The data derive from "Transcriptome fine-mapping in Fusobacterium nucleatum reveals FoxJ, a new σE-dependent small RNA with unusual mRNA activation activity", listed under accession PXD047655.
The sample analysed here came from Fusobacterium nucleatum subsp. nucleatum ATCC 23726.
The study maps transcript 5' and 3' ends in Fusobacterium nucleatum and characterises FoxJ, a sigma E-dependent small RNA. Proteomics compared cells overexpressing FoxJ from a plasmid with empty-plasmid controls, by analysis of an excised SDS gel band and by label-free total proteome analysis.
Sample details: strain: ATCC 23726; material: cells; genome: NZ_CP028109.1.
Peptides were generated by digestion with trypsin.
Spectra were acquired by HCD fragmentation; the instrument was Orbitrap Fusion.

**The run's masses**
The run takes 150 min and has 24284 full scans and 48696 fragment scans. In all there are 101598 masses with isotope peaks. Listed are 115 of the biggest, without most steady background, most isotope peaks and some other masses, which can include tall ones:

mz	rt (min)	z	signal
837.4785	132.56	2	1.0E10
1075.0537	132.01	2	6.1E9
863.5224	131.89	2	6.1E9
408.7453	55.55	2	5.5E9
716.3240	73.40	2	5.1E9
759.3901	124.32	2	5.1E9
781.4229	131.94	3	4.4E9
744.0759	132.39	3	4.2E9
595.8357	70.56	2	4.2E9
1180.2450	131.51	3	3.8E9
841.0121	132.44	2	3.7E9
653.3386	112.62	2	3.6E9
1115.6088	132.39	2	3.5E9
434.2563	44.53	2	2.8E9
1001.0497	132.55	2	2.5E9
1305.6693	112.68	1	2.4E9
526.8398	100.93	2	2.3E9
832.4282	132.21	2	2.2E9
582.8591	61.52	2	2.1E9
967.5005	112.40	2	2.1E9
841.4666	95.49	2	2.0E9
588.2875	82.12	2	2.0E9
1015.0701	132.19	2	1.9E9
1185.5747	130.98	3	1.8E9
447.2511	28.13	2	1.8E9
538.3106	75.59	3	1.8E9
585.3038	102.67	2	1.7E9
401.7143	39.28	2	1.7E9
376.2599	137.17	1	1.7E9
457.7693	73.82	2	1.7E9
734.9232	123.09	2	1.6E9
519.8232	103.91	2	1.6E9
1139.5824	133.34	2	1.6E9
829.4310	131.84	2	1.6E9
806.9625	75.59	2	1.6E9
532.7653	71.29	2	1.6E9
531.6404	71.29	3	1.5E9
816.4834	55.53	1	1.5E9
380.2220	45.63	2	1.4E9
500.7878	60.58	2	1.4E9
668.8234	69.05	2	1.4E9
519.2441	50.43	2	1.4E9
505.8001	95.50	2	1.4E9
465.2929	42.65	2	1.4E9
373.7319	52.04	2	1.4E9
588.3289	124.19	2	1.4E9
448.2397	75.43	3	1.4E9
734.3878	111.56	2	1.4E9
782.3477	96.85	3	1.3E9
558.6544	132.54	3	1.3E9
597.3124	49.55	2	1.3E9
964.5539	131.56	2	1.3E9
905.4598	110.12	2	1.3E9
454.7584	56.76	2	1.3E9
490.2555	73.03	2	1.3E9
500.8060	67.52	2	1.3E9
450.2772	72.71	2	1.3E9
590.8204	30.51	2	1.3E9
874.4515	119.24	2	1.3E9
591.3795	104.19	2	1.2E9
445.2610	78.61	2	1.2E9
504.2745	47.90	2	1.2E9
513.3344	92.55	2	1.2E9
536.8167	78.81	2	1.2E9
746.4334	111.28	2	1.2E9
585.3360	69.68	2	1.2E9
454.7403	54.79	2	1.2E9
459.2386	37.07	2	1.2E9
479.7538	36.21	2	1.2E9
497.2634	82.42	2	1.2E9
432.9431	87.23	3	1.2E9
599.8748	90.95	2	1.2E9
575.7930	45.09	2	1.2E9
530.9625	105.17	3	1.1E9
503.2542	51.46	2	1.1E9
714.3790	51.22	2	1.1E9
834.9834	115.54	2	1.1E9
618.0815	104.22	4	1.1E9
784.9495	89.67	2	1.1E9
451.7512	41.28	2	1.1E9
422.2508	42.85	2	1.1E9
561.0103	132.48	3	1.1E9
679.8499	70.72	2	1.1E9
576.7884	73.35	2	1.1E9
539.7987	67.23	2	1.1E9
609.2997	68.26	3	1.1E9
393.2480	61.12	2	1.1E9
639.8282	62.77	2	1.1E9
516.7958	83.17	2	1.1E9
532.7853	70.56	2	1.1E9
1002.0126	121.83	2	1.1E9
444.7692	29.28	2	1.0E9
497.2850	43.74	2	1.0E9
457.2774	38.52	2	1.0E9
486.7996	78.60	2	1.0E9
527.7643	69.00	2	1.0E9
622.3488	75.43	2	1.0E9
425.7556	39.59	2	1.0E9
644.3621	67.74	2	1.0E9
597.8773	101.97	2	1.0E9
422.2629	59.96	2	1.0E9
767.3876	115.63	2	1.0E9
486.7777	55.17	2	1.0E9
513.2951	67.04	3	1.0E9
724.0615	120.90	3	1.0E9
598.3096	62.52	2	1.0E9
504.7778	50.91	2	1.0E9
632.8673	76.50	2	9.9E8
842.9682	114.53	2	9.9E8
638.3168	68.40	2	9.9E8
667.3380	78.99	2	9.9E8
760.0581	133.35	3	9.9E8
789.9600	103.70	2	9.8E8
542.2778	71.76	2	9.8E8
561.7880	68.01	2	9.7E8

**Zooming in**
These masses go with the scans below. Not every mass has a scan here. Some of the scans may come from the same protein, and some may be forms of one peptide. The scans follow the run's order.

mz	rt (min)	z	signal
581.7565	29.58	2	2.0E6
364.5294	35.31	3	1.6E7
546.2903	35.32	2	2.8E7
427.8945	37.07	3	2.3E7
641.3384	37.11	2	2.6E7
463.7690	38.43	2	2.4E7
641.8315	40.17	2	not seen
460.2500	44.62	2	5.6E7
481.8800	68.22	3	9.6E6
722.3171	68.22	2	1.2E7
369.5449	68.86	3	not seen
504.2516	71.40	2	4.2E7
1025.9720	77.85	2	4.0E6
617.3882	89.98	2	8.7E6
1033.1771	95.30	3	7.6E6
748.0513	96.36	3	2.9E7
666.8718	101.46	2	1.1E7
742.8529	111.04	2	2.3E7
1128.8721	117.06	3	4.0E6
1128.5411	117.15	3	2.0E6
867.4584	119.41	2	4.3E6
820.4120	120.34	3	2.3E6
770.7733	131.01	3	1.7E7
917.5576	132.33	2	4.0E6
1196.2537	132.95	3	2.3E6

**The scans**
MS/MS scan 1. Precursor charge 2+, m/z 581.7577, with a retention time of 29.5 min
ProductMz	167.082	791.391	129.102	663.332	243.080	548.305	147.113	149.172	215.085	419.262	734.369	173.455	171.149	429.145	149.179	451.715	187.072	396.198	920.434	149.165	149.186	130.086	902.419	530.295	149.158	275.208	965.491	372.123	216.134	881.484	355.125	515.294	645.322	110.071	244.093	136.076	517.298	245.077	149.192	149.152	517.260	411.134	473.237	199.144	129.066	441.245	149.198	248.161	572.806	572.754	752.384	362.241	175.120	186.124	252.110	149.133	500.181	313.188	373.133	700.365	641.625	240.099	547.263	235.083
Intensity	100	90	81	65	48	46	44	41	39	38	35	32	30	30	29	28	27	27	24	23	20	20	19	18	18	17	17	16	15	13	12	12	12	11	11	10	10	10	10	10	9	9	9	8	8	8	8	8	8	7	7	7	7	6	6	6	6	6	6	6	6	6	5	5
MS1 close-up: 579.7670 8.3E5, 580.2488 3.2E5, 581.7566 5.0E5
Annotated peaks: 147.113 = y1 +K, 275.208 = y2 +K, 362.241 = y3 +S, 419.262 = y4 +G, 548.305 = y5 +E, 663.332 = y6 +D, 734.369 = y7 +A, 791.391 = y8 +G, 396.198 = y8++, 920.434 = y9 +E, 243.080 = b2 +[-17.0265]-QM, 372.123 = b3 +E, 429.145 = b4 +G, 500.181 = b5 +A, 129.102 = y1-H2O, 130.086 = y1-NH3, 530.295 = y5-H2O, 645.322 = y6-H2O, 902.419 = y9-H2O, 451.715 = y9-H2O++, 411.134 = b4-H2O, 215.085 = a2, 572.754 = parent-H2O++, 129.066 = internal GA, 187.072 = internal EG, 216.134 = internal SK, 244.093 = internal GAD, 245.077 = internal DE, 373.133 = internal EGAD
Potential peptides:
1. [-17.0265]-QMEGADEGSKK (prob. 99%)
Protein: DUF5105 domain-containing protein (HMPREF0397_0338, D5RAV3)

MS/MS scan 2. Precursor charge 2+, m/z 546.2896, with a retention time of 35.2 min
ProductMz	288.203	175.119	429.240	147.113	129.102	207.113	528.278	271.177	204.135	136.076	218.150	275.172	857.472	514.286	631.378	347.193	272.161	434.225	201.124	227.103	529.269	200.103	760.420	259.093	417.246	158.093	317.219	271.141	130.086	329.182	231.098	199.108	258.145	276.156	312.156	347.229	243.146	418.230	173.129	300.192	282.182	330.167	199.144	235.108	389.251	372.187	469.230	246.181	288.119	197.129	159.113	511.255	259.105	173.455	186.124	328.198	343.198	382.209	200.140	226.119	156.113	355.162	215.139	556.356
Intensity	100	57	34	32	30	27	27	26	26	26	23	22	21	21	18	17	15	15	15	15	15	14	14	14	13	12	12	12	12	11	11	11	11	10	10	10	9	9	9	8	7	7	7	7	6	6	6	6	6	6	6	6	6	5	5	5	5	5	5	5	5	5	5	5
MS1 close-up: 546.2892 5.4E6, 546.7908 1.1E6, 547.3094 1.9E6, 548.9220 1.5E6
Annotated peaks: 147.113 = y1 +K, 389.251 = y3 +NK, 631.378 = y5 +LE, 760.420 = y6 +E, 857.472 = y7 +P, 429.240 = y7++, 235.108 = b2 +YA, 129.102 = y1-H2O, 130.086 = y1-NH3, 207.113 = a2, 372.187 = internal ENK, 469.230 = internal PELE, 136.076 = immonium Y
Potential peptides:
1. YAPELENKK (prob. 99%)
Protein: NMT1/THI5-like protein (HMPREF0397_0386, D5RB01)

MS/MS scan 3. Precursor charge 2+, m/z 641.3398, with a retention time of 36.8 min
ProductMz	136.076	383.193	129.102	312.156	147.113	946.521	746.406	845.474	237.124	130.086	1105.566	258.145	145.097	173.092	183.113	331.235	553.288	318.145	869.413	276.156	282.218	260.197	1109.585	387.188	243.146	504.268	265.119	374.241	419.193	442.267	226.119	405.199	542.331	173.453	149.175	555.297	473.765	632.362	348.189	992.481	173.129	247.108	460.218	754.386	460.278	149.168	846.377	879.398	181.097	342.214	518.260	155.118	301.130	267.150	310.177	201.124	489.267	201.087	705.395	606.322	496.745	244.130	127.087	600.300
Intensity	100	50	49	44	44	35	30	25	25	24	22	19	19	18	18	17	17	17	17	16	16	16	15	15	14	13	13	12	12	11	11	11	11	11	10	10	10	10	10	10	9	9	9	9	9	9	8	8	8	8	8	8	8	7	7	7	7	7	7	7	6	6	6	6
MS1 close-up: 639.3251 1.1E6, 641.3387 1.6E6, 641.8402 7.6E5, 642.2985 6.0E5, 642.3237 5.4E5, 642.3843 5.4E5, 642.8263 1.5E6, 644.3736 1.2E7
Annotated peaks: 147.113 = y1 +K, 276.156 = y2 +E, 405.199 = y3 +E, 504.268 = y4 +V, 632.362 = y5 +K, 746.406 = y6 +N, 845.474 = y7 +V, 946.521 = y8 +T, 473.765 = y8++, 1109.585 = y9 +Y, 555.297 = y9++, 173.092 = b2 +AT, 129.102 = y1-H2O, 130.086 = y1-NH3, 258.145 = y2-H2O, 387.188 = y3-H2O, 318.145 = b3-H2O, 419.193 = b4-H2O, 518.260 = b5-H2O, 145.097 = a2, 173.129 = internal TV-CO, 183.113 = internal TV-H2O, 201.124 = internal TV, 237.124 = internal TY-CO, 243.146 = internal NK, 247.108 = internal TY-H2O, 265.119 = internal TY, 342.214 = internal VNK, 136.076 = immonium Y
Potential peptides:
1. ATYTVNKVEEK (prob. 99%)
Protein: DUF5105 domain-containing protein (HMPREF0397_0338, D5RAV3)

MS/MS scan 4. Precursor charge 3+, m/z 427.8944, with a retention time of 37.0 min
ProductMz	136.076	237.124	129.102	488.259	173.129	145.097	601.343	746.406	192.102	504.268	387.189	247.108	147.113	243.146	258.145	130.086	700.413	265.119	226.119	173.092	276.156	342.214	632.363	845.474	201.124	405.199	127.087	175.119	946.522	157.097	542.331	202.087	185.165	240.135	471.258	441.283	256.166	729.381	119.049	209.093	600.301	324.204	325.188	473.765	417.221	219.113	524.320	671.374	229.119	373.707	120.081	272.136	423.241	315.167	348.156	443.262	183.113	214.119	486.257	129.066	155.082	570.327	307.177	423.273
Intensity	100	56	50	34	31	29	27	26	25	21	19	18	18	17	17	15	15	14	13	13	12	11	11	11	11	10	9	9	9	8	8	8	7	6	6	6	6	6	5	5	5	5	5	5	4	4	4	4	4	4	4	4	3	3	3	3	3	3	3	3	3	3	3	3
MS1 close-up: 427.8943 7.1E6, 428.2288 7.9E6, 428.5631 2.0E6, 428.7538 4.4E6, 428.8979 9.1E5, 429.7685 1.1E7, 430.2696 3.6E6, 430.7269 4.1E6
The same neutral mass as scan 3, in a different charge state and at about the same time. The peaks in common include that scan's y2, y3, y4, y5, y6, y7, y8 and y8++.
Annotated peaks: 147.113 = y1 +K, 276.156 = y2 +E, 405.199 = y3 +E, 504.268 = y4 +V, 632.363 = y5 +K, 746.406 = y6 +N, 373.707 = y6++, 845.474 = y7 +V, 423.241 = y7++, 946.522 = y8 +T, 473.765 = y8++, 173.092 = b2 +AT, 129.102 = y1-H2O, 130.086 = y1-NH3, 258.145 = y2-H2O, 387.189 = y3-H2O, 486.257 = y4-H2O, 729.381 = y6-NH3, 155.082 = b2-H2O, 145.097 = a2, 173.129 = internal TV-CO, 183.113 = internal TV-H2O, 201.124 = internal TV, 214.119 = internal VN, 229.119 = internal VE, 237.124 = internal TY-CO, 243.146 = internal NK, 247.108 = internal TY-H2O, 265.119 = internal TY, 315.167 = internal TVN, 342.214 = internal VNK, 441.283 = internal VNKV, 443.262 = internal TVNK, 471.258 = internal NKVE, 136.076 = immonium Y
Potential peptides:
1. ATYTVNKVEEK (prob. 99%)
Protein: DUF5105 domain-containing protein (HMPREF0397_0338, D5RAV3)

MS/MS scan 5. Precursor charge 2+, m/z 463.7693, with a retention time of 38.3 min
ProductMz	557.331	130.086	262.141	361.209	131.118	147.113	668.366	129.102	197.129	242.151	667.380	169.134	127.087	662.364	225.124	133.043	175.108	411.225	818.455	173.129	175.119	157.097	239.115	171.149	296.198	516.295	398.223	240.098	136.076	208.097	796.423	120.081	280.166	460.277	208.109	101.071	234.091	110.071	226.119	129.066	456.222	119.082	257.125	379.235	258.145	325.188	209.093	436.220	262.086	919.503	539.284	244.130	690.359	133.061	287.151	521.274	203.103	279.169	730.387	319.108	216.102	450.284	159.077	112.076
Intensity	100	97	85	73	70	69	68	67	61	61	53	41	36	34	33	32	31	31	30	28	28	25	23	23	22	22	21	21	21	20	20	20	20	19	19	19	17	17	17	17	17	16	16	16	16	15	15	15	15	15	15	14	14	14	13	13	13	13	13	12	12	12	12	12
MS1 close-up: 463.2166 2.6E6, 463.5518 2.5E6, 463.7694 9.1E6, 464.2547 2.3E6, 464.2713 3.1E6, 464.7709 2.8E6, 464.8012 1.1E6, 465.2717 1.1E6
Annotated peaks: 147.113 = y1 +K, 262.141 = y2 +D, 361.209 = y3 +V, 460.277 = y4 +V, 557.331 = y5 +P, 279.169 = y5++, 242.151 = b2 +IQ, 129.102 = y1-H2O, 130.086 = y1-NH3, 244.130 = y2-H2O, 667.380 = y6-H2O, 668.366 = y6-NH3, 796.423 = y7-NH3, 398.223 = y7-H2O++, 225.124 = b2-NH3, 296.198 = internal PVV, 325.188 = internal QPV, 411.225 = internal PVVD, 101.071 = immonium Q
Potential peptides:
1. IQQPVVDK (prob. 99%)
Protein: DNA polymerase III PolC-type (polC, D5RFY0)

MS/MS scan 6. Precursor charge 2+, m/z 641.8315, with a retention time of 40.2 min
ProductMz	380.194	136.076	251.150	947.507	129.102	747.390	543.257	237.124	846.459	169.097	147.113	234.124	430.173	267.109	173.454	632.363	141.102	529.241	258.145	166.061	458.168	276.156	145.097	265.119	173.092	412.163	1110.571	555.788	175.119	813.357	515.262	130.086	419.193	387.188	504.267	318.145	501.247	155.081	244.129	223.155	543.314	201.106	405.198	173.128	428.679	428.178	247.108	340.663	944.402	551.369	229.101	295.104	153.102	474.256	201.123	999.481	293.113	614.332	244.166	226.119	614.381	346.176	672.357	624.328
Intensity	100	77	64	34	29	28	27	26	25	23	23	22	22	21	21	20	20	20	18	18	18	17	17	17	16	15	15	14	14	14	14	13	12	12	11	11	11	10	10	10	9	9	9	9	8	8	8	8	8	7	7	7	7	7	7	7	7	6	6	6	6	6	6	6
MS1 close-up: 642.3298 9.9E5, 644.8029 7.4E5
Against scan 3, this peptide measures about 0.98 Da heavier. The peaks in common include that scan's b2, y1, y2, y3, y4 and y5. Shifted by that mass, divided by the ion's charge: that scan's y6 to 747.390, y7 to 846.459, y8 to 947.507, y8++ to 474.256, y9 to 1110.571.
Annotated peaks: 147.113 = y1 +K, 276.156 = y2 +E, 405.198 = y3 +E, 504.267 = y4 +V, 632.363 = y5 +K, 747.390 = y6 +N[+0.9840], 846.459 = y7 +V, 947.507 = y8 +T, 474.256 = y8++, 1110.571 = y9 +Y, 555.788 = y9++, 173.092 = b2 +AT, 129.102 = y1-H2O, 130.086 = y1-NH3, 258.145 = y2-H2O, 387.188 = y3-H2O, 155.081 = b2-H2O, 318.145 = b3-H2O, 419.193 = b4-H2O, 145.097 = a2, 136.076 = immonium Y
Potential peptides:
1. ATYTVN[+0.9840]KVEEK (prob. 99%)
Protein: DUF5105 domain-containing protein (HMPREF0397_0338, D5RAV3)

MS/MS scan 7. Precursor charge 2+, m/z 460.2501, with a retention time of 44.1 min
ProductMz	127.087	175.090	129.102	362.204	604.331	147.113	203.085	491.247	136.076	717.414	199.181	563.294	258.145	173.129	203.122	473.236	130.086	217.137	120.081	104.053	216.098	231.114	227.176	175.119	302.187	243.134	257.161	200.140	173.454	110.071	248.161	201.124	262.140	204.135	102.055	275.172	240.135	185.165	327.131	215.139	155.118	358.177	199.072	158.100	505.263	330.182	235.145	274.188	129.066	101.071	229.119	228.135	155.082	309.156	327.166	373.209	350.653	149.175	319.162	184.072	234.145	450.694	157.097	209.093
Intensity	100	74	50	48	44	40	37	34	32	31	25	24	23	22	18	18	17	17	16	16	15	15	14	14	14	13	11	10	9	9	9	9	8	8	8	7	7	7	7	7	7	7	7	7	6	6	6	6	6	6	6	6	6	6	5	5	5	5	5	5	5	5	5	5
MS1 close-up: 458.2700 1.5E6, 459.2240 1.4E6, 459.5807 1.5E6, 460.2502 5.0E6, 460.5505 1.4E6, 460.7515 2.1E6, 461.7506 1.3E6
Annotated peaks: 147.113 = y1 +K, 275.172 = y2 +Q, 362.204 = y3 +S, 491.247 = y4 +E, 604.331 = y5 +I, 717.414 = y6 +I, 203.085 = b2 +AM, 129.102 = y1-H2O, 130.086 = y1-NH3, 257.161 = y2-H2O, 258.145 = y2-NH3, 473.236 = y4-H2O, 175.090 = a2, 101.071 = immonium Q, 102.055 = immonium E, 104.053 = immonium M
Potential peptides:
1. AMIIESQK (prob. 99%)
Protein: NMT1/THI5-like protein (HMPREF0397_0386, D5RB01)

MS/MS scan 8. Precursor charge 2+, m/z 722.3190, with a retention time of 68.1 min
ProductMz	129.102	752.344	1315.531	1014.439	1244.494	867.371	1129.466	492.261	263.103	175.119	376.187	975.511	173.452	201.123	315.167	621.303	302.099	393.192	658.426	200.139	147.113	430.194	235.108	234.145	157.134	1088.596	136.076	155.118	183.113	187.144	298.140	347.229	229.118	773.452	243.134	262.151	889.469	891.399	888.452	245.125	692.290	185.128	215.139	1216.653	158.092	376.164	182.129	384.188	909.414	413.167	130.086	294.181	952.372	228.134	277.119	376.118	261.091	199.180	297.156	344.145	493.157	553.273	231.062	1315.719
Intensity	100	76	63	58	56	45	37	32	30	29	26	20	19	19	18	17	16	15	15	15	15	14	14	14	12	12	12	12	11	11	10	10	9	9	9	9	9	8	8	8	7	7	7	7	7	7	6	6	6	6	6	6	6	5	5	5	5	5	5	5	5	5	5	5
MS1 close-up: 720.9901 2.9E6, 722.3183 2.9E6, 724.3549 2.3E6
Annotated peaks: 175.119 = y1 +R, 262.151 = y2 +S, 393.192 = y3 +M, 492.261 = y4 +V, 621.303 = y5 +E, 752.344 = y6 +M, 867.371 = y7 +D, 1014.439 = y8 +F, 1129.466 = y9 +D, 1244.494 = y10 +D, 1315.531 = y11 +A, 200.139 = b2 +KA, 315.167 = b3 +D, 430.194 = b4 +D, 692.290 = b6 +FD, 952.372 = b8 +ME, 158.092 = y1-NH3, 245.125 = y2-NH3, 376.164 = y3-NH3, 182.129 = b2-H2O, 183.113 = b2-NH3, 297.156 = b3-H2O, 298.140 = b3-NH3, 413.167 = b4-NH3, 201.123 = internal EV-CO, 229.118 = internal EV, 231.062 = internal DD, 235.108 = internal DF-CO, 261.091 = internal ME, 263.103 = internal DF, 302.099 = internal ADD, 376.118 = internal DME, 493.157 = internal DDFD
Potential peptides:
1. KADDFDMEVMSR (prob. 99%)
Protein: DNA polymerase III PolC-type (polC, D5RFY0)
Further peaks fit a co-eluting peptide: KVQISDDGTIIVR (2+, m/z 722.41): 658.426 = y6, 773.452 = y7, 975.511 = y9, 1088.596 = y10, 1216.653 = y11, 1315.719 = y12

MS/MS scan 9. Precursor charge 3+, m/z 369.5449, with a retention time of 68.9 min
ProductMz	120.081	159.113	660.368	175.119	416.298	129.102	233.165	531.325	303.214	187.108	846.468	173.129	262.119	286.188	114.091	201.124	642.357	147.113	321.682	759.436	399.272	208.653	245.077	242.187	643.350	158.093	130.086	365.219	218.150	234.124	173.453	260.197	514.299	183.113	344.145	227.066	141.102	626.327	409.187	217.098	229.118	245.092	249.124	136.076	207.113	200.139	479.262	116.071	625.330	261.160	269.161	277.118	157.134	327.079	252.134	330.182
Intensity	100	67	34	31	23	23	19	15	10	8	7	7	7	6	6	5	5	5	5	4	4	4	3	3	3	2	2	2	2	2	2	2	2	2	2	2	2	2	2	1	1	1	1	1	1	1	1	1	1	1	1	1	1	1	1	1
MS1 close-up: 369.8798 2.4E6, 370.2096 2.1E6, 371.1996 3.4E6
Annotated peaks: 175.119 = y1 +R, 303.214 = y2 +K, 416.298 = y3 +L, 208.653 = y3++, 531.325 = y4 +D, 660.368 = y5 +E, 759.436 = y6 +V, 846.468 = y7 +S, 261.160 = b2 +FI, 158.093 = y1-NH3, 286.188 = y2-NH3, 399.272 = y3-NH3, 200.139 = y3-NH3++, 514.299 = y4-NH3, 642.357 = y5-H2O, 321.682 = y5-H2O++, 330.182 = b3-H2O, 233.165 = a2, 159.113 = internal SV-CO, 173.129 = internal IS-CO, 183.113 = internal IS-H2O, 187.108 = internal SV, 201.124 = internal IS, 227.066 = internal ED-H2O, 229.118 = internal VE, 242.187 = internal LK, 245.077 = internal ED, 344.145 = internal VED, 120.081 = immonium F
Potential peptides:
1. FISVEDLKR (prob. 99%)
Protein: DNA polymerase III PolC-type (polC, D5RFY0)

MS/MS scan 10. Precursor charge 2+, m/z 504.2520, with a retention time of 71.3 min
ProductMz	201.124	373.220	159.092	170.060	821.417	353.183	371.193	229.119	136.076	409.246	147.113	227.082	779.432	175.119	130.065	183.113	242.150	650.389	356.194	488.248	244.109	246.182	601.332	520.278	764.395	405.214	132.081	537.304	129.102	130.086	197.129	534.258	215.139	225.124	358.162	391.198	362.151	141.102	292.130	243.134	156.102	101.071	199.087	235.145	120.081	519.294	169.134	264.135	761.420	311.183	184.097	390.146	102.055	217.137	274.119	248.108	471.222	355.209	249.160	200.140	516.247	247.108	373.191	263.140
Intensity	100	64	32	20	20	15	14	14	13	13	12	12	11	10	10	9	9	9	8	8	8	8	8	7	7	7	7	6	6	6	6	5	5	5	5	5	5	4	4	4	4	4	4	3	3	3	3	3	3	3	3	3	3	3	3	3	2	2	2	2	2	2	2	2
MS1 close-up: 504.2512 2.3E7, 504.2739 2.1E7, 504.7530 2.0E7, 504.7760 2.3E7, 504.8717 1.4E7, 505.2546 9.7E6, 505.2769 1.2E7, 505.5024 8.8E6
Annotated peaks: 175.119 = y1 +R, 373.220 = y3 +PT, 488.248 = y4 +D, 601.332 = y5 +I, 764.395 = y6 +Y, 821.417 = y7 +G, 244.109 = b2 +WG, 355.209 = y3-H2O, 356.194 = y3-NH3, 471.222 = y4-NH3, 136.076 = immonium Y, 159.092 = immonium W
Potential peptides:
1. WGYIDPTR (prob. 99%)
Protein: NMT1/THI5-like protein (HMPREF0397_0386, D5RB01)

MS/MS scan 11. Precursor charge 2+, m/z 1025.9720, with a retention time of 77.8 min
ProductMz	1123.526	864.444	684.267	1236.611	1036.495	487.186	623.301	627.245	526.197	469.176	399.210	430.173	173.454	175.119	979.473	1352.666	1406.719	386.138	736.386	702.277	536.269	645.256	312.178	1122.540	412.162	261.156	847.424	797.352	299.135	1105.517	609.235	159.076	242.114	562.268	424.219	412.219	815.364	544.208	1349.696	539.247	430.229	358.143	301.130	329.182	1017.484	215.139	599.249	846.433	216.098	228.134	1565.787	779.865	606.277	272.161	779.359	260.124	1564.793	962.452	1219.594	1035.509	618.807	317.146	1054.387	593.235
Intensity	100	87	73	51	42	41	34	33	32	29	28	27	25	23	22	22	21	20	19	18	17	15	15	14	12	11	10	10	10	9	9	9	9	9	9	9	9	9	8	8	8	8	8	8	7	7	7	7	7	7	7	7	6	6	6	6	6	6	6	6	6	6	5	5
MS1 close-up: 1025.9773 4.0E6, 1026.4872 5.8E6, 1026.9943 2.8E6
Annotated peaks: -
Potential peptides: unassigned

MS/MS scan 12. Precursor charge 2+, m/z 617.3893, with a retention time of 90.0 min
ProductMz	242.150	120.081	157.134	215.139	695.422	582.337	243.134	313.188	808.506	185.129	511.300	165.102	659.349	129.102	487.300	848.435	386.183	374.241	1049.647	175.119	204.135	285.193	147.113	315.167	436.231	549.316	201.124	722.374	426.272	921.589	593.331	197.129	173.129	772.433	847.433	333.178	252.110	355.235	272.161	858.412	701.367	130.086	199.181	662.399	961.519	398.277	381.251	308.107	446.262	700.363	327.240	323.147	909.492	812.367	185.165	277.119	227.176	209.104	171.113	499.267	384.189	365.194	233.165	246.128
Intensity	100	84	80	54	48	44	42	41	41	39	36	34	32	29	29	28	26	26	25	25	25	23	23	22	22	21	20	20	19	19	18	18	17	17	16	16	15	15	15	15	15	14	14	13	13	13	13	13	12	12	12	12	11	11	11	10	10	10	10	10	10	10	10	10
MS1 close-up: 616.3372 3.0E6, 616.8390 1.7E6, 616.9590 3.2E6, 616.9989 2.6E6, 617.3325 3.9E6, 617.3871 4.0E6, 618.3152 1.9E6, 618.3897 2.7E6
Annotated peaks: 147.113 = y1 +K, 374.241 = y3 +NL, 511.300 = y4 +H, 582.337 = y5 +A, 695.422 = y6 +L, 808.506 = y7 +L, 921.589 = y8 +L, 1049.647 = y10 +GA, 185.129 = b2 +AL, 242.150 = b3 +G, 313.188 = b4 +A, 426.272 = b5 +L, 129.102 = y1-H2O, 130.086 = y1-NH3, 157.134 = a2, 285.193 = a4, 398.277 = a5, 323.147 = internal AHN, 355.235 = internal LGAL, 365.194 = internal HNL, 436.231 = internal LAHN
Potential peptides:
1. ALGALLLAHNLK (prob. 99%)
Protein: Divergent AAA domain protein (HMPREF0397_1931, D5RFE6)
Further peaks fit a co-eluting peptide: FTHISTGGGASLEFLEGK (3+, m/z 617.65): 204.135 = y2, 333.178 = y3, 386.183 = b3, 446.262 = y4, 499.267 = b4, 593.331 = y5, 722.374 = y6, 858.412 = b9

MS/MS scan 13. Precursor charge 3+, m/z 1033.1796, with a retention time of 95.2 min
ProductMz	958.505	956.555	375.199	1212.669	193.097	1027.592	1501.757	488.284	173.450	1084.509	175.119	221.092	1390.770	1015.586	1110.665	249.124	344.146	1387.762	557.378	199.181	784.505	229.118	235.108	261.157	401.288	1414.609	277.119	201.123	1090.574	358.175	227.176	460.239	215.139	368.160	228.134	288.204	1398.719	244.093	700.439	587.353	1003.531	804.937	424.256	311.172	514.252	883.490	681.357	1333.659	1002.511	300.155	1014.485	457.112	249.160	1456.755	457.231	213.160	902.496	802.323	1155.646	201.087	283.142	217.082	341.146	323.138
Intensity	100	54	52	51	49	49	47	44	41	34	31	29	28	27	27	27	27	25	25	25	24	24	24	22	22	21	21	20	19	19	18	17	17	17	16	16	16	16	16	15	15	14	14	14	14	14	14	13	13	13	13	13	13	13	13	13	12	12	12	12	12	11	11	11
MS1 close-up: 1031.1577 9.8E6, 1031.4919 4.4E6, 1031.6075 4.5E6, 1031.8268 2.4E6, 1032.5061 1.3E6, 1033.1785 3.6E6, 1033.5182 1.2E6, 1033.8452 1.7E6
Annotated peaks: 261.157 = y2 +NK, 375.199 = y3 +N, 488.284 = y4 +I, 587.353 = y5 +V, 700.439 = y6 +L, 902.496 = y8 +SD, 1090.574 = y10 +ST, 1333.659 = y12 +NE, 1501.757 = y14 +PA, 221.092 = b2 +GY, 368.160 = b3 +F, 358.175 = y3-NH3, 193.097 = a2, 283.142 = internal PAN, 300.155 = internal EGI, 344.146 = internal DLD, 457.231 = internal IDLD
Potential peptides:
1. GYFSEEGIDLDIKQPANESTSDLVINNK with an M+1 precursor (prob. 90%)
Protein: NMT1/THI5-like protein (HMPREF0397_0386, D5RB01)

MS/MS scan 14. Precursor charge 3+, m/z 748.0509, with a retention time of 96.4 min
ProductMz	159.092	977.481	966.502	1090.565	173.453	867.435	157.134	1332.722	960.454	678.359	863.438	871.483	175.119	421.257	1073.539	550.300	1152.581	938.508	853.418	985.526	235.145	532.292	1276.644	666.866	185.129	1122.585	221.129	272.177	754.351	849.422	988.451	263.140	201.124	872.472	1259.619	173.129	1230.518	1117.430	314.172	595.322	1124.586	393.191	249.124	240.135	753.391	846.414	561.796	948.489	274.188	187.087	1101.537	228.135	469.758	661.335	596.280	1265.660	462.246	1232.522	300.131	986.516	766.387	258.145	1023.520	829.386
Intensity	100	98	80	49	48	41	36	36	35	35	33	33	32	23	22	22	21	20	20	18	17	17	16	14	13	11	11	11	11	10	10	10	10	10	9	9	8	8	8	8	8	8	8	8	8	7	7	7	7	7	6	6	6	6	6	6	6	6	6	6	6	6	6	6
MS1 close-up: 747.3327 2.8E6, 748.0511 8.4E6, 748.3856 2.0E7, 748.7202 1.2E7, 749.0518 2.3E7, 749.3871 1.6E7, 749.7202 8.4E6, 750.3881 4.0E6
Annotated peaks: 175.119 = y1 +R, 274.188 = y2 +V, 421.257 = y3 +F, 550.300 = y4 +E, 678.359 = y5 +Q, 863.438 = y7 +NA, 977.481 = y8 +N, 1090.565 = y9 +L, 1276.644 = y10 +W, 201.124 = b2 +IS, 258.145 = b3 +G, 595.322 = b6 +LSH, 753.391 = b8 +GT, 867.435 = b9 +N, 966.502 = b10 +V, 1152.581 = b11 +W, 1265.660 = b12 +L, 532.292 = y4-H2O, 661.335 = y5-NH3, 846.414 = y7-NH3, 960.454 = y8-NH3, 1073.539 = y9-NH3, 1259.619 = y10-NH3, 240.135 = b3-H2O, 849.422 = b9-H2O, 948.489 = b10-H2O, 173.129 = a2, 938.508 = a10, 1124.586 = a11, 228.135 = internal LN, 300.131 = internal NNA, 159.092 = immonium W
Potential peptides:
1. ISGLSHGTNVWLNNAQEFVR (prob. 99%)
Protein: DNA polymerase III PolC-type (polC, D5RFY0)
Further peaks fit a co-eluting peptide: AIEANNDLAPLHNPANLMGIR (3+, m/z 748.72): 185.129 = b2, 314.172 = b3, 871.483 = y8, 985.526 = y9, 1122.585 = b11, 1332.722 = y12

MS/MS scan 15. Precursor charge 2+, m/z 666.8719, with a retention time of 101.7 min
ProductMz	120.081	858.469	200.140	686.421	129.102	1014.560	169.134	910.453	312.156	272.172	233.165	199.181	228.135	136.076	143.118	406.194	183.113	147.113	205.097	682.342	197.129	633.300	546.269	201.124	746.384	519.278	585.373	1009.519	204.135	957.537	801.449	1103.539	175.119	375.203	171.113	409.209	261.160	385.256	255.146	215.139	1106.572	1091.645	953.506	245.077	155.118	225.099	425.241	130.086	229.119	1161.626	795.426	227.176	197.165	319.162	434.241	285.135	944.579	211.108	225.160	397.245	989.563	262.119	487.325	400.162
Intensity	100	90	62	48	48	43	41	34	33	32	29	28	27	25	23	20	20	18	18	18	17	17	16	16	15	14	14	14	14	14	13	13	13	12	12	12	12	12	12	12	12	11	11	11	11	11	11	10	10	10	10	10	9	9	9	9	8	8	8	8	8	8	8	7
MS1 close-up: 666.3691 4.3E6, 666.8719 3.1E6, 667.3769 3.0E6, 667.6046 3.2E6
Annotated peaks: 147.113 = y1 +K, 204.135 = y2 +G, 319.162 = y3 +D, 406.194 = y4 +S, 519.278 = y5 +L, 682.342 = y6 +Y, 795.426 = y7 +I, 910.453 = y8 +D, 1009.519 = y9 +V, 1106.572 = y10 +P, 227.176 = b2 +LL, 129.102 = y1-H2O, 130.086 = y1-NH3, 199.181 = a2, 136.076 = immonium Y
Potential peptides:
1. LLPVDIYLSDGK (prob. 99%)
Protein: DNA polymerase III PolC-type (polC, D5RFY0)
Further peaks fit a co-eluting peptide: GLFGVGDTSIIPR (2+, m/z 666.37): 171.113 = b2, 175.119 = y1, 272.172 = y2, 375.203 = b4, 385.256 = y3, 585.373 = y5, 686.421 = y6, 801.449 = y7, 858.469 = y8, 957.537 = y9, 1014.560 = y10, 1161.626 = y11

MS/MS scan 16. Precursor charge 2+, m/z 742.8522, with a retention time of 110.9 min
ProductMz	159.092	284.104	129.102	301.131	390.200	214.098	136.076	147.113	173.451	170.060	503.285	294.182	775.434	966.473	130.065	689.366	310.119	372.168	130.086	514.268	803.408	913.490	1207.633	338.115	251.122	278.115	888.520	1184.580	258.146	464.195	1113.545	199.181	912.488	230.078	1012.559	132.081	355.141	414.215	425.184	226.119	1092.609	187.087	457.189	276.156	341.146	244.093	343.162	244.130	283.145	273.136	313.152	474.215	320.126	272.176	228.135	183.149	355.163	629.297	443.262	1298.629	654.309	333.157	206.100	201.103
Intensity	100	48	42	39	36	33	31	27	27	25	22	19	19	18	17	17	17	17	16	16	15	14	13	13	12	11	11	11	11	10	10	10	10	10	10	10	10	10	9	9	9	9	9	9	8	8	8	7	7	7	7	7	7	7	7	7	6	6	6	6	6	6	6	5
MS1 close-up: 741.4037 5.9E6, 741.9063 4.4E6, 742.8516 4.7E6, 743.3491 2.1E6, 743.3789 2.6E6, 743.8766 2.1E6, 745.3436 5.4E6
Annotated peaks: 147.113 = y1 +K, 276.156 = y2 +E, 390.200 = y3 +N, 503.285 = y4 +L, 689.366 = y5 +W, 803.408 = y6 +N, 966.473 = y7 +Y, 1113.545 = y8 +F, 1184.580 = y9 +A, 1298.629 = y10 +N, 301.131 = b2 +WN, 372.168 = b3 +A, 129.102 = y1-H2O, 130.086 = y1-NH3, 258.146 = y2-H2O, 284.104 = b2-NH3, 355.141 = b3-NH3, 273.136 = a2, 228.135 = internal LN, 244.093 = internal NE, 278.115 = internal YN, 333.157 = internal NAF, 414.215 = internal NWL, 425.184 = internal FYN, 464.195 = internal YNW, 136.076 = immonium Y, 159.092 = immonium W
Potential peptides:
1. WNAFYNWLNEK (prob. 99%)
Protein: NMT1/THI5-like protein (HMPREF0397_0386, D5RB01)
Further peaks fit a co-eluting peptide: MFDGFLSESIIAR (2+, m/z 743.37): 775.434 = y7, 888.520 = y8, 1092.609 = y10, 1207.633 = y11

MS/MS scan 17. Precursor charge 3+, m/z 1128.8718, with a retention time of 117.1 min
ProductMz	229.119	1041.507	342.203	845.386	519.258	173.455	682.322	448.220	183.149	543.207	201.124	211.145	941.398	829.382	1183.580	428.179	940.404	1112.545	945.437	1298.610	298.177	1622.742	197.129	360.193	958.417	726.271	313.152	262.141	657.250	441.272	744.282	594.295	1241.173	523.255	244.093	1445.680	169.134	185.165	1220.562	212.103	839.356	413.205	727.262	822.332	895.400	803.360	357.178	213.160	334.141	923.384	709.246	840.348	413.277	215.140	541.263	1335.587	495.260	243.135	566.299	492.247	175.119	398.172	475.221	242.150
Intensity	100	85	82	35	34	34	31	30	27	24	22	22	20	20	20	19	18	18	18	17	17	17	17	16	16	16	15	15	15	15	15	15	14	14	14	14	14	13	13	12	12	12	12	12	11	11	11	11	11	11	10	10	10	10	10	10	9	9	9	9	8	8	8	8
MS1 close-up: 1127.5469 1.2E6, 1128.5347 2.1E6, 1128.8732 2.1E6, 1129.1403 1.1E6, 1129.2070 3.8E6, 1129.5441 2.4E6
Annotated peaks: 262.141 = y2 +DK, 448.220 = y3 +W, 519.258 = y4 +A, 682.322 = y5 +Y, 845.386 = y6 +Y, 1041.507 = y8 +PV, 1112.545 = y9 +A, 1183.580 = y10 +A, 1298.610 = y11 +D, 1445.680 = y12 +F, 229.119 = b2 +VE, 342.203 = b3 +L, 441.272 = b4 +V, 201.124 = a2, 413.277 = a4, 169.134 = internal VP-CO, 183.149 = internal PL-CO, 185.165 = internal LV-CO, 197.129 = internal VP, 211.145 = internal PL, 212.103 = internal PN, 213.160 = internal LV, 215.140 = internal IT, 243.135 = internal EL, 244.093 = internal N[+0.9840]GA, 298.177 = internal PLS, 313.152 = internal PNT, 334.141 = internal AFD, 360.193 = internal PVY, 398.172 = internal YYA, 413.205 = internal PLSN[+0.9840], 428.179 = internal PNTD, 523.255 = internal PVYY, 541.263 = internal PLSN[+0.9840]GA, 543.207 = internal PNTDD, 594.295 = internal PVYYA, 657.250 = internal PNTDDN
Potential peptides:
1. VELVPNTDDNSITPLSN[+0.9840]GAFDAAPVYYAWDK with an M+1 precursor (prob. 60%)
2. VELVPNTDDN[+0.9840]SITPLSNGAFDAAPVYYAWDK with an M+1 precursor (prob. 15%)
3. VELVPN[+0.9840]TDDNSITPLSNGAFDAAPVYYAWDK with an M+1 precursor (prob. 10%)
Protein: NMT1/THI5-like protein (HMPREF0397_0386, D5RB01)

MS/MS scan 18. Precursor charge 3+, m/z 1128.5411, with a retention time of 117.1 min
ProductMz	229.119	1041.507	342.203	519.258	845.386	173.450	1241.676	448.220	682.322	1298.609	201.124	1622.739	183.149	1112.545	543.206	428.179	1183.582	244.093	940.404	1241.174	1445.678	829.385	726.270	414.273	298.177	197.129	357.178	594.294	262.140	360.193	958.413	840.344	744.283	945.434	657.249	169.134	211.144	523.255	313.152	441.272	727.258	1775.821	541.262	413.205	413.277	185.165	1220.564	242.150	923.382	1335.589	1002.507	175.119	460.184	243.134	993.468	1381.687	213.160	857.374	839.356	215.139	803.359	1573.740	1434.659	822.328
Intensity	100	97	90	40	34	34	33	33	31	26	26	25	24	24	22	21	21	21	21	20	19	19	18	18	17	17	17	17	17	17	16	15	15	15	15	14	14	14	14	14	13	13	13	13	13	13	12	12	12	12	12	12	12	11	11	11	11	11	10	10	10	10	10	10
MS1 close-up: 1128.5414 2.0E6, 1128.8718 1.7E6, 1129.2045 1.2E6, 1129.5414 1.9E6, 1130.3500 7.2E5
Annotated peaks: 262.140 = y2 +DK, 448.220 = y3 +W, 519.258 = y4 +A, 682.322 = y5 +Y, 845.386 = y6 +Y, 1041.507 = y8 +PV, 1112.545 = y9 +A, 1183.582 = y10 +A, 1298.609 = y11 +D, 1445.678 = y12 +F, 1573.740 = y14 +GA, 993.468 = y18++, 229.119 = b2 +VE, 342.203 = b3 +L, 441.272 = b4 +V, 201.124 = a2, 413.277 = a4, 169.134 = internal VP-CO, 183.149 = internal PL-CO, 185.165 = internal LV-CO, 197.129 = internal VP, 211.144 = internal PL, 213.160 = internal LV, 215.139 = internal IT, 243.134 = internal EL, 244.093 = internal N[+0.9840]GA, 298.177 = internal PLS, 313.152 = internal PNT, 360.193 = internal PVY, 413.205 = internal PLSN[+0.9840], 428.179 = internal PNTD, 523.255 = internal PVYY, 541.262 = internal PLSN[+0.9840]GA, 543.206 = internal PNTDD, 594.294 = internal PVYYA, 657.249 = internal PNTDDN
Potential peptides:
1. VELVPNTDDNSITPLSN[+0.9840]GAFDAAPVYYAWDK (prob. 95%)
Protein: NMT1/THI5-like protein (HMPREF0397_0386, D5RB01)

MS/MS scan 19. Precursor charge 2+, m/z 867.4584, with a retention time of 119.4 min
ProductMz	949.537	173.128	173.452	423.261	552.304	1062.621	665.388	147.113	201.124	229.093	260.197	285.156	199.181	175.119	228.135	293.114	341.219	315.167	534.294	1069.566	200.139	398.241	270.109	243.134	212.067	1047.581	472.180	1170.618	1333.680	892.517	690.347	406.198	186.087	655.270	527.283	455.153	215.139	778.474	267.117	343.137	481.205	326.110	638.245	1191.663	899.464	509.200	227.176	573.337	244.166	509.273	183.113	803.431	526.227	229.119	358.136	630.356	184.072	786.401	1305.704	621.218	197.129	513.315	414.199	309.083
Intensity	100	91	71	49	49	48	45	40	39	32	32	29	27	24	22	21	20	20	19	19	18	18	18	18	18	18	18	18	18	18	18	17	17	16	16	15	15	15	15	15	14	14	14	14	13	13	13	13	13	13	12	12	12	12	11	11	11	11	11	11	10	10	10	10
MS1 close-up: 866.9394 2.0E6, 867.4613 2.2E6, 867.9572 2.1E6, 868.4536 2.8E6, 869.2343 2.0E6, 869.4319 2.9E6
Annotated peaks: 147.113 = y1 +K, 260.197 = y2 +L, 423.261 = y3 +Y, 552.304 = y4 +E, 665.388 = y5 +I, 778.474 = y6 +I, 892.517 = y7 +N, 949.537 = y8 +G, 1062.621 = y9 +I, 1191.663 = y10 +E, 1305.704 = y11 +N, 201.124 = b2 +SL, 315.167 = b3 +N, 534.294 = y4-H2O, 183.113 = b2-H2O, 526.227 = b5-NH3, 655.270 = b6-NH3, 173.128 = a2, 199.181 = internal II-CO, 200.139 = internal LN-CO, 215.139 = internal EI-CO, 227.176 = internal II, 228.135 = internal LN, 229.093 = internal NN, 243.134 = internal EI, 285.156 = internal IGN, 293.114 = internal EY, 341.219 = internal NII, 343.137 = internal NNN, 358.136 = internal NNE, 398.241 = internal IGNI, 406.198 = internal IEY, 414.199 = internal NEIG, 472.180 = internal NNNE
Potential peptides:
1. SLNNNEIGNIIEYLK (prob. 99%)
Protein: Divergent AAA domain protein (HMPREF0397_1931, D5RFE6)

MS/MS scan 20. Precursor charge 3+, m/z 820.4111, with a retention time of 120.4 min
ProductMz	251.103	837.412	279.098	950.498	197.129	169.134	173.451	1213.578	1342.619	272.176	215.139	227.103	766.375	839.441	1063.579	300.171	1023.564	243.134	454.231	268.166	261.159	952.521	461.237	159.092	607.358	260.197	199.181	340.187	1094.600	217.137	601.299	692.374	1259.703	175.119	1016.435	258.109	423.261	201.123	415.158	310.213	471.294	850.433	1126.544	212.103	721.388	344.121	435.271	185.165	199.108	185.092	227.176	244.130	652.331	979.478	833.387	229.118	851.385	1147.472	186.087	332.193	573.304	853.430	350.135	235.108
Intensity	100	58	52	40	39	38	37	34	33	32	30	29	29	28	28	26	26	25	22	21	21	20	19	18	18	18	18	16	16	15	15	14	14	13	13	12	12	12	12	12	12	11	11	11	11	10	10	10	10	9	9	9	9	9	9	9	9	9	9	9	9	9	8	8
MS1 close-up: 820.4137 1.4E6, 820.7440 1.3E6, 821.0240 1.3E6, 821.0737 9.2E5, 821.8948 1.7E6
Annotated peaks: 260.197 = y2 +LK, 423.261 = y3 +Y, 652.331 = y5 +ND, 766.375 = y6 +N, 837.412 = y7 +A, 950.498 = y8 +I, 1063.579 = y9 +I, 1259.703 = y11 +PV, 279.098 = b2 +DY, 350.135 = b3 +A, 251.103 = a2, 310.213 = internal PVI, 340.187 = internal PEL, 344.121 = internal NND, 454.231 = internal PELN, 601.299 = internal PELNF
Potential peptides:
1. DYAPELNFYSPVIIANNDYLK (prob. 99%)
Protein: NMT1/THI5-like protein (HMPREF0397_0386, D5RB01)
Further peaks fit a co-eluting peptide: GGAGGDEAALFAADLFR (2+, m/z 819.40): 175.119 = y1, 186.087 = b3, 415.158 = b6, 435.271 = y3, 692.374 = y6, 839.441 = y7, 952.521 = y8, 1023.564 = y9, 1094.600 = y10

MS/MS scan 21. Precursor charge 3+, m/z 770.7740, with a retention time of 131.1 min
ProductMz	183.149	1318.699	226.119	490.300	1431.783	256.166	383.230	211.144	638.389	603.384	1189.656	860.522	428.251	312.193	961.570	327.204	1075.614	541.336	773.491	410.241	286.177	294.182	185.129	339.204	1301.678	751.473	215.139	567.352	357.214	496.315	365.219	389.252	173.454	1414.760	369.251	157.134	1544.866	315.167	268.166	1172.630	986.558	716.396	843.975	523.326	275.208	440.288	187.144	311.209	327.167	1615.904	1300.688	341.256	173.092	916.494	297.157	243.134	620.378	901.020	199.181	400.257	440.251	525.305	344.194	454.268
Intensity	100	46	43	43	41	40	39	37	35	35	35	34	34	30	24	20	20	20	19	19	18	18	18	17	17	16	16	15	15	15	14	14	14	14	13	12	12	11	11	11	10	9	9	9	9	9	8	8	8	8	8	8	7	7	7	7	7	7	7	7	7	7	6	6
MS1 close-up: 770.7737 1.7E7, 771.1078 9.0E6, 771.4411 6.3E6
Annotated peaks: 275.208 = y2 +KK, 389.252 = y3 +N, 490.300 = y4 +T, 603.384 = y5 +I, 773.491 = y7 +GI, 860.522 = y8 +S, 961.570 = y9 +T, 1075.614 = y10 +N, 1189.656 = y11 +N, 1318.699 = y12 +E, 1431.783 = y13 +I, 716.396 = y13++, 1544.866 = y14 +I, 1615.904 = y15 +A, 843.975 = y16++ +A, 986.558 = y19++ +TAI, 226.119 = b3 +GAP, 339.204 = b4 +I, 440.251 = b5 +T, 1172.630 = y11-NH3, 1300.688 = y12-H2O, 1301.678 = y12-NH3, 1414.760 = y13-NH3, 311.209 = a4, 157.134 = internal AI-CO, 173.092 = internal TA, 183.149 = internal PI-CO, 185.129 = internal AI, 187.144 = internal IT-CO, 211.144 = internal PI, 215.139 = internal IT, 243.134 = internal IE, 256.166 = internal AIA, 268.166 = internal ITA-H2O, 286.177 = internal ITA, 294.182 = internal PIT-H2O, 312.193 = internal PIT, 327.204 = internal AIAA, 344.194 = internal TNK, 357.214 = internal TAIA, 369.251 = internal IAAI, 383.230 = internal APIT, 496.315 = internal PITAI, 567.352 = internal PITAIA
Potential peptides:
1. GAPITAIAAIIENNTSGIITNKK (prob. 99%)
Protein: NMT1/THI5-like protein (HMPREF0397_0386, D5RB01)

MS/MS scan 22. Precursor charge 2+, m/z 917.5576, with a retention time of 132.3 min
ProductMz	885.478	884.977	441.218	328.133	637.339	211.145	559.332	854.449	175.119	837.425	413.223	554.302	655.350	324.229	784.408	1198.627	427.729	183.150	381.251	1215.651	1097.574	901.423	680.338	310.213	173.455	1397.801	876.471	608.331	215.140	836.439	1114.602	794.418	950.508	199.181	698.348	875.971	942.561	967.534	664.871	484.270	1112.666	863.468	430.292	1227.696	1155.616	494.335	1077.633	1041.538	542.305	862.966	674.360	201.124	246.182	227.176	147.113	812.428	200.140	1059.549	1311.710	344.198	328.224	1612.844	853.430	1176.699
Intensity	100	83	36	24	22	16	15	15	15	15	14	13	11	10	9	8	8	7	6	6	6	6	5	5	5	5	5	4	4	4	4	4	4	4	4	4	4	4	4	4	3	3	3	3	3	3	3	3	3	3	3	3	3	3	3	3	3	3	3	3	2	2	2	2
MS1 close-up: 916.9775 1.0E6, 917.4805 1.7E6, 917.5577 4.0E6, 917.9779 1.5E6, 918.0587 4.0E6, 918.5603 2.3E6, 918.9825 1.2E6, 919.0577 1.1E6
Annotated peaks: 147.113 = y1 +K, 246.182 = y2 +V, 942.561 = y10, 1112.666 = y12 +GL, 1227.696 = y13 +N[+0.9840], 1397.801 = y15 +GI, 211.145 = b2 +IP, 324.229 = b3 +L, 494.335 = b5 +IG, 1077.633 = b12, 1176.699 = b13 +V, 183.150 = a2
Potential peptides:
1. IPLIGIN[+0.9840]GLGGAVIDAIVK (prob. 90%)
Protein: DNA polymerase III PolC-type (polC, D5RFY0)

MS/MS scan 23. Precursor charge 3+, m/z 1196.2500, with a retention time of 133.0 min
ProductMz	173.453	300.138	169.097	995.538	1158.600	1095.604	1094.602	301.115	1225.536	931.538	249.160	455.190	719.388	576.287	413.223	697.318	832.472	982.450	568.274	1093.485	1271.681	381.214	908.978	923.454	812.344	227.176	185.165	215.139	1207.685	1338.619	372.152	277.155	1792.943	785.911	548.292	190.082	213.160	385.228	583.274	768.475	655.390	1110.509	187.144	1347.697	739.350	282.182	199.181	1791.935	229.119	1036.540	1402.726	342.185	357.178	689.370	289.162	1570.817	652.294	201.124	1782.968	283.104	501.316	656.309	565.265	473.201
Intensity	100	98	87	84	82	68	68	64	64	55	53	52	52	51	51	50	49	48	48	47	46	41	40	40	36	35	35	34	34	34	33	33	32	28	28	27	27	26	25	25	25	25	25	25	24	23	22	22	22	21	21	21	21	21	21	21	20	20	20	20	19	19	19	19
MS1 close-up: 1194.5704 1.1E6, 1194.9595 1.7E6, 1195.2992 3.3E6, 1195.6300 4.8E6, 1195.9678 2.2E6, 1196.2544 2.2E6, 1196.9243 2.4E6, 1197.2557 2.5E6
Annotated peaks: 381.214 = y3 +SFK, 583.274 = y5 +SD, 697.318 = y6 +N, 812.344 = y7 +D, 982.450 = y9 +GL, 1110.509 = y10 +Q, 1225.536 = y11 +D, 1338.619 = y12 +I, 301.115 = b3 +N[+0.9840]GQ, 372.152 = b4 +A, 473.201 = b5 +T, 277.155 = y2-NH3, 565.265 = y5-H2O, 1093.485 = y10-NH3, 283.104 = b3-H2O, 455.190 = b5-H2O, 568.274 = b6-H2O, 357.178 = internal IDQ
Potential peptides:
1. N[+0.9840]GQATLSQIITVRDDIMNYLIDQGLDNSDSFK with an M+1 precursor (prob. 90%)
Protein: DNA polymerase III PolC-type (polC, D5RFY0)

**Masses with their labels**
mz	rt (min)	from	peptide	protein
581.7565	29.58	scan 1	[-17.0265]-QMEGADEGSKK	DUF5105 domain-containing protein (D5RAV3)
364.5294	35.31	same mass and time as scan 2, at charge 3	YAPELENKK	NMT1/THI5-like protein (D5RB01)
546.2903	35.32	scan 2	YAPELENKK	NMT1/THI5-like protein (D5RB01)
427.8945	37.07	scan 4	ATYTVNKVEEK	DUF5105 domain-containing protein (D5RAV3)
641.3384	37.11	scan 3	ATYTVNKVEEK	DUF5105 domain-containing protein (D5RAV3)
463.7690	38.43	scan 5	IQQPVVDK	polC
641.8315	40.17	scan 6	ATYTVN[+0.9840]KVEEK	DUF5105 domain-containing protein (D5RAV3)
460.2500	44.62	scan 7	AMIIESQK	NMT1/THI5-like protein (D5RB01)
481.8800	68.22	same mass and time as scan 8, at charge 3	KADDFDMEVMSR	polC
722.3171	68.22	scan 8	KADDFDMEVMSR	polC
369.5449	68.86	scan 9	FISVEDLKR	polC
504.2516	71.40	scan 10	WGYIDPTR	NMT1/THI5-like protein (D5RB01)
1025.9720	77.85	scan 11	unlabelled	-
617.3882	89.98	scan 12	ALGALLLAHNLK	Divergent AAA domain protein (D5RFE6)
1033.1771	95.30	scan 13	GYFSEEGIDLDIKQPANESTSDLVINNK with an M+1 precursor	NMT1/THI5-like protein (D5RB01)
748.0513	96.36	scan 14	ISGLSHGTNVWLNNAQEFVR	polC
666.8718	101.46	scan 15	LLPVDIYLSDGK	polC
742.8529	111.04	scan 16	WNAFYNWLNEK	NMT1/THI5-like protein (D5RB01)
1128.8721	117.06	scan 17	VELVPNTDDNSITPLSN[+0.9840]GAFDAAPVYYAWDK with an M+1 precursor (uncertain)	NMT1/THI5-like protein (D5RB01)
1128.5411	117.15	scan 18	VELVPNTDDNSITPLSN[+0.9840]GAFDAAPVYYAWDK	NMT1/THI5-like protein (D5RB01)
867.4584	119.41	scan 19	SLNNNEIGNIIEYLK	Divergent AAA domain protein (D5RFE6)
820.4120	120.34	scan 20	DYAPELNFYSPVIIANNDYLK	NMT1/THI5-like protein (D5RB01)
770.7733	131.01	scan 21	GAPITAIAAIIENNTSGIITNKK	NMT1/THI5-like protein (D5RB01)
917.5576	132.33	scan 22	IPLIGIN[+0.9840]GLGGAVIDAIVK	polC
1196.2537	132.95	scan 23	N[+0.9840]GQATLSQIITVRDDIMNYLIDQGLDNSDSFK with an M+1 precursor	polC

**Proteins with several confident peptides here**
- Scans 1, 3, 4 and 6: 2 peptides of DUF5105 domain-containing protein (HMPREF0397_0338, D5RAV3). These scans cover residues 43-53 and 61-71 of its 170 residues.
- Scans 2, 7, 10, 13, 16, 17, 18, 20 and 21: 8 peptides of NMT1/THI5-like protein (HMPREF0397_0386, D5RB01). These scans cover residues 60-87, 105-127, 167-197, 214-234, 268-284 and 297-315 of its 334 residues.
- Scans 5, 8, 9, 14, 15, 22 and 23: 7 peptides of DNA polymerase III PolC-type (polC, D5RFY0). These scans cover residues 1188-1239, 1317-1328, 1369-1380, 1391-1409, 1416-1424 and 1428-1435 of its 1454 residues.
- Scans 12 and 19: 2 peptides of Divergent AAA domain protein (HMPREF0397_1931, D5RFE6). These scans cover residues 2-16 and 224-235 of its 484 residues.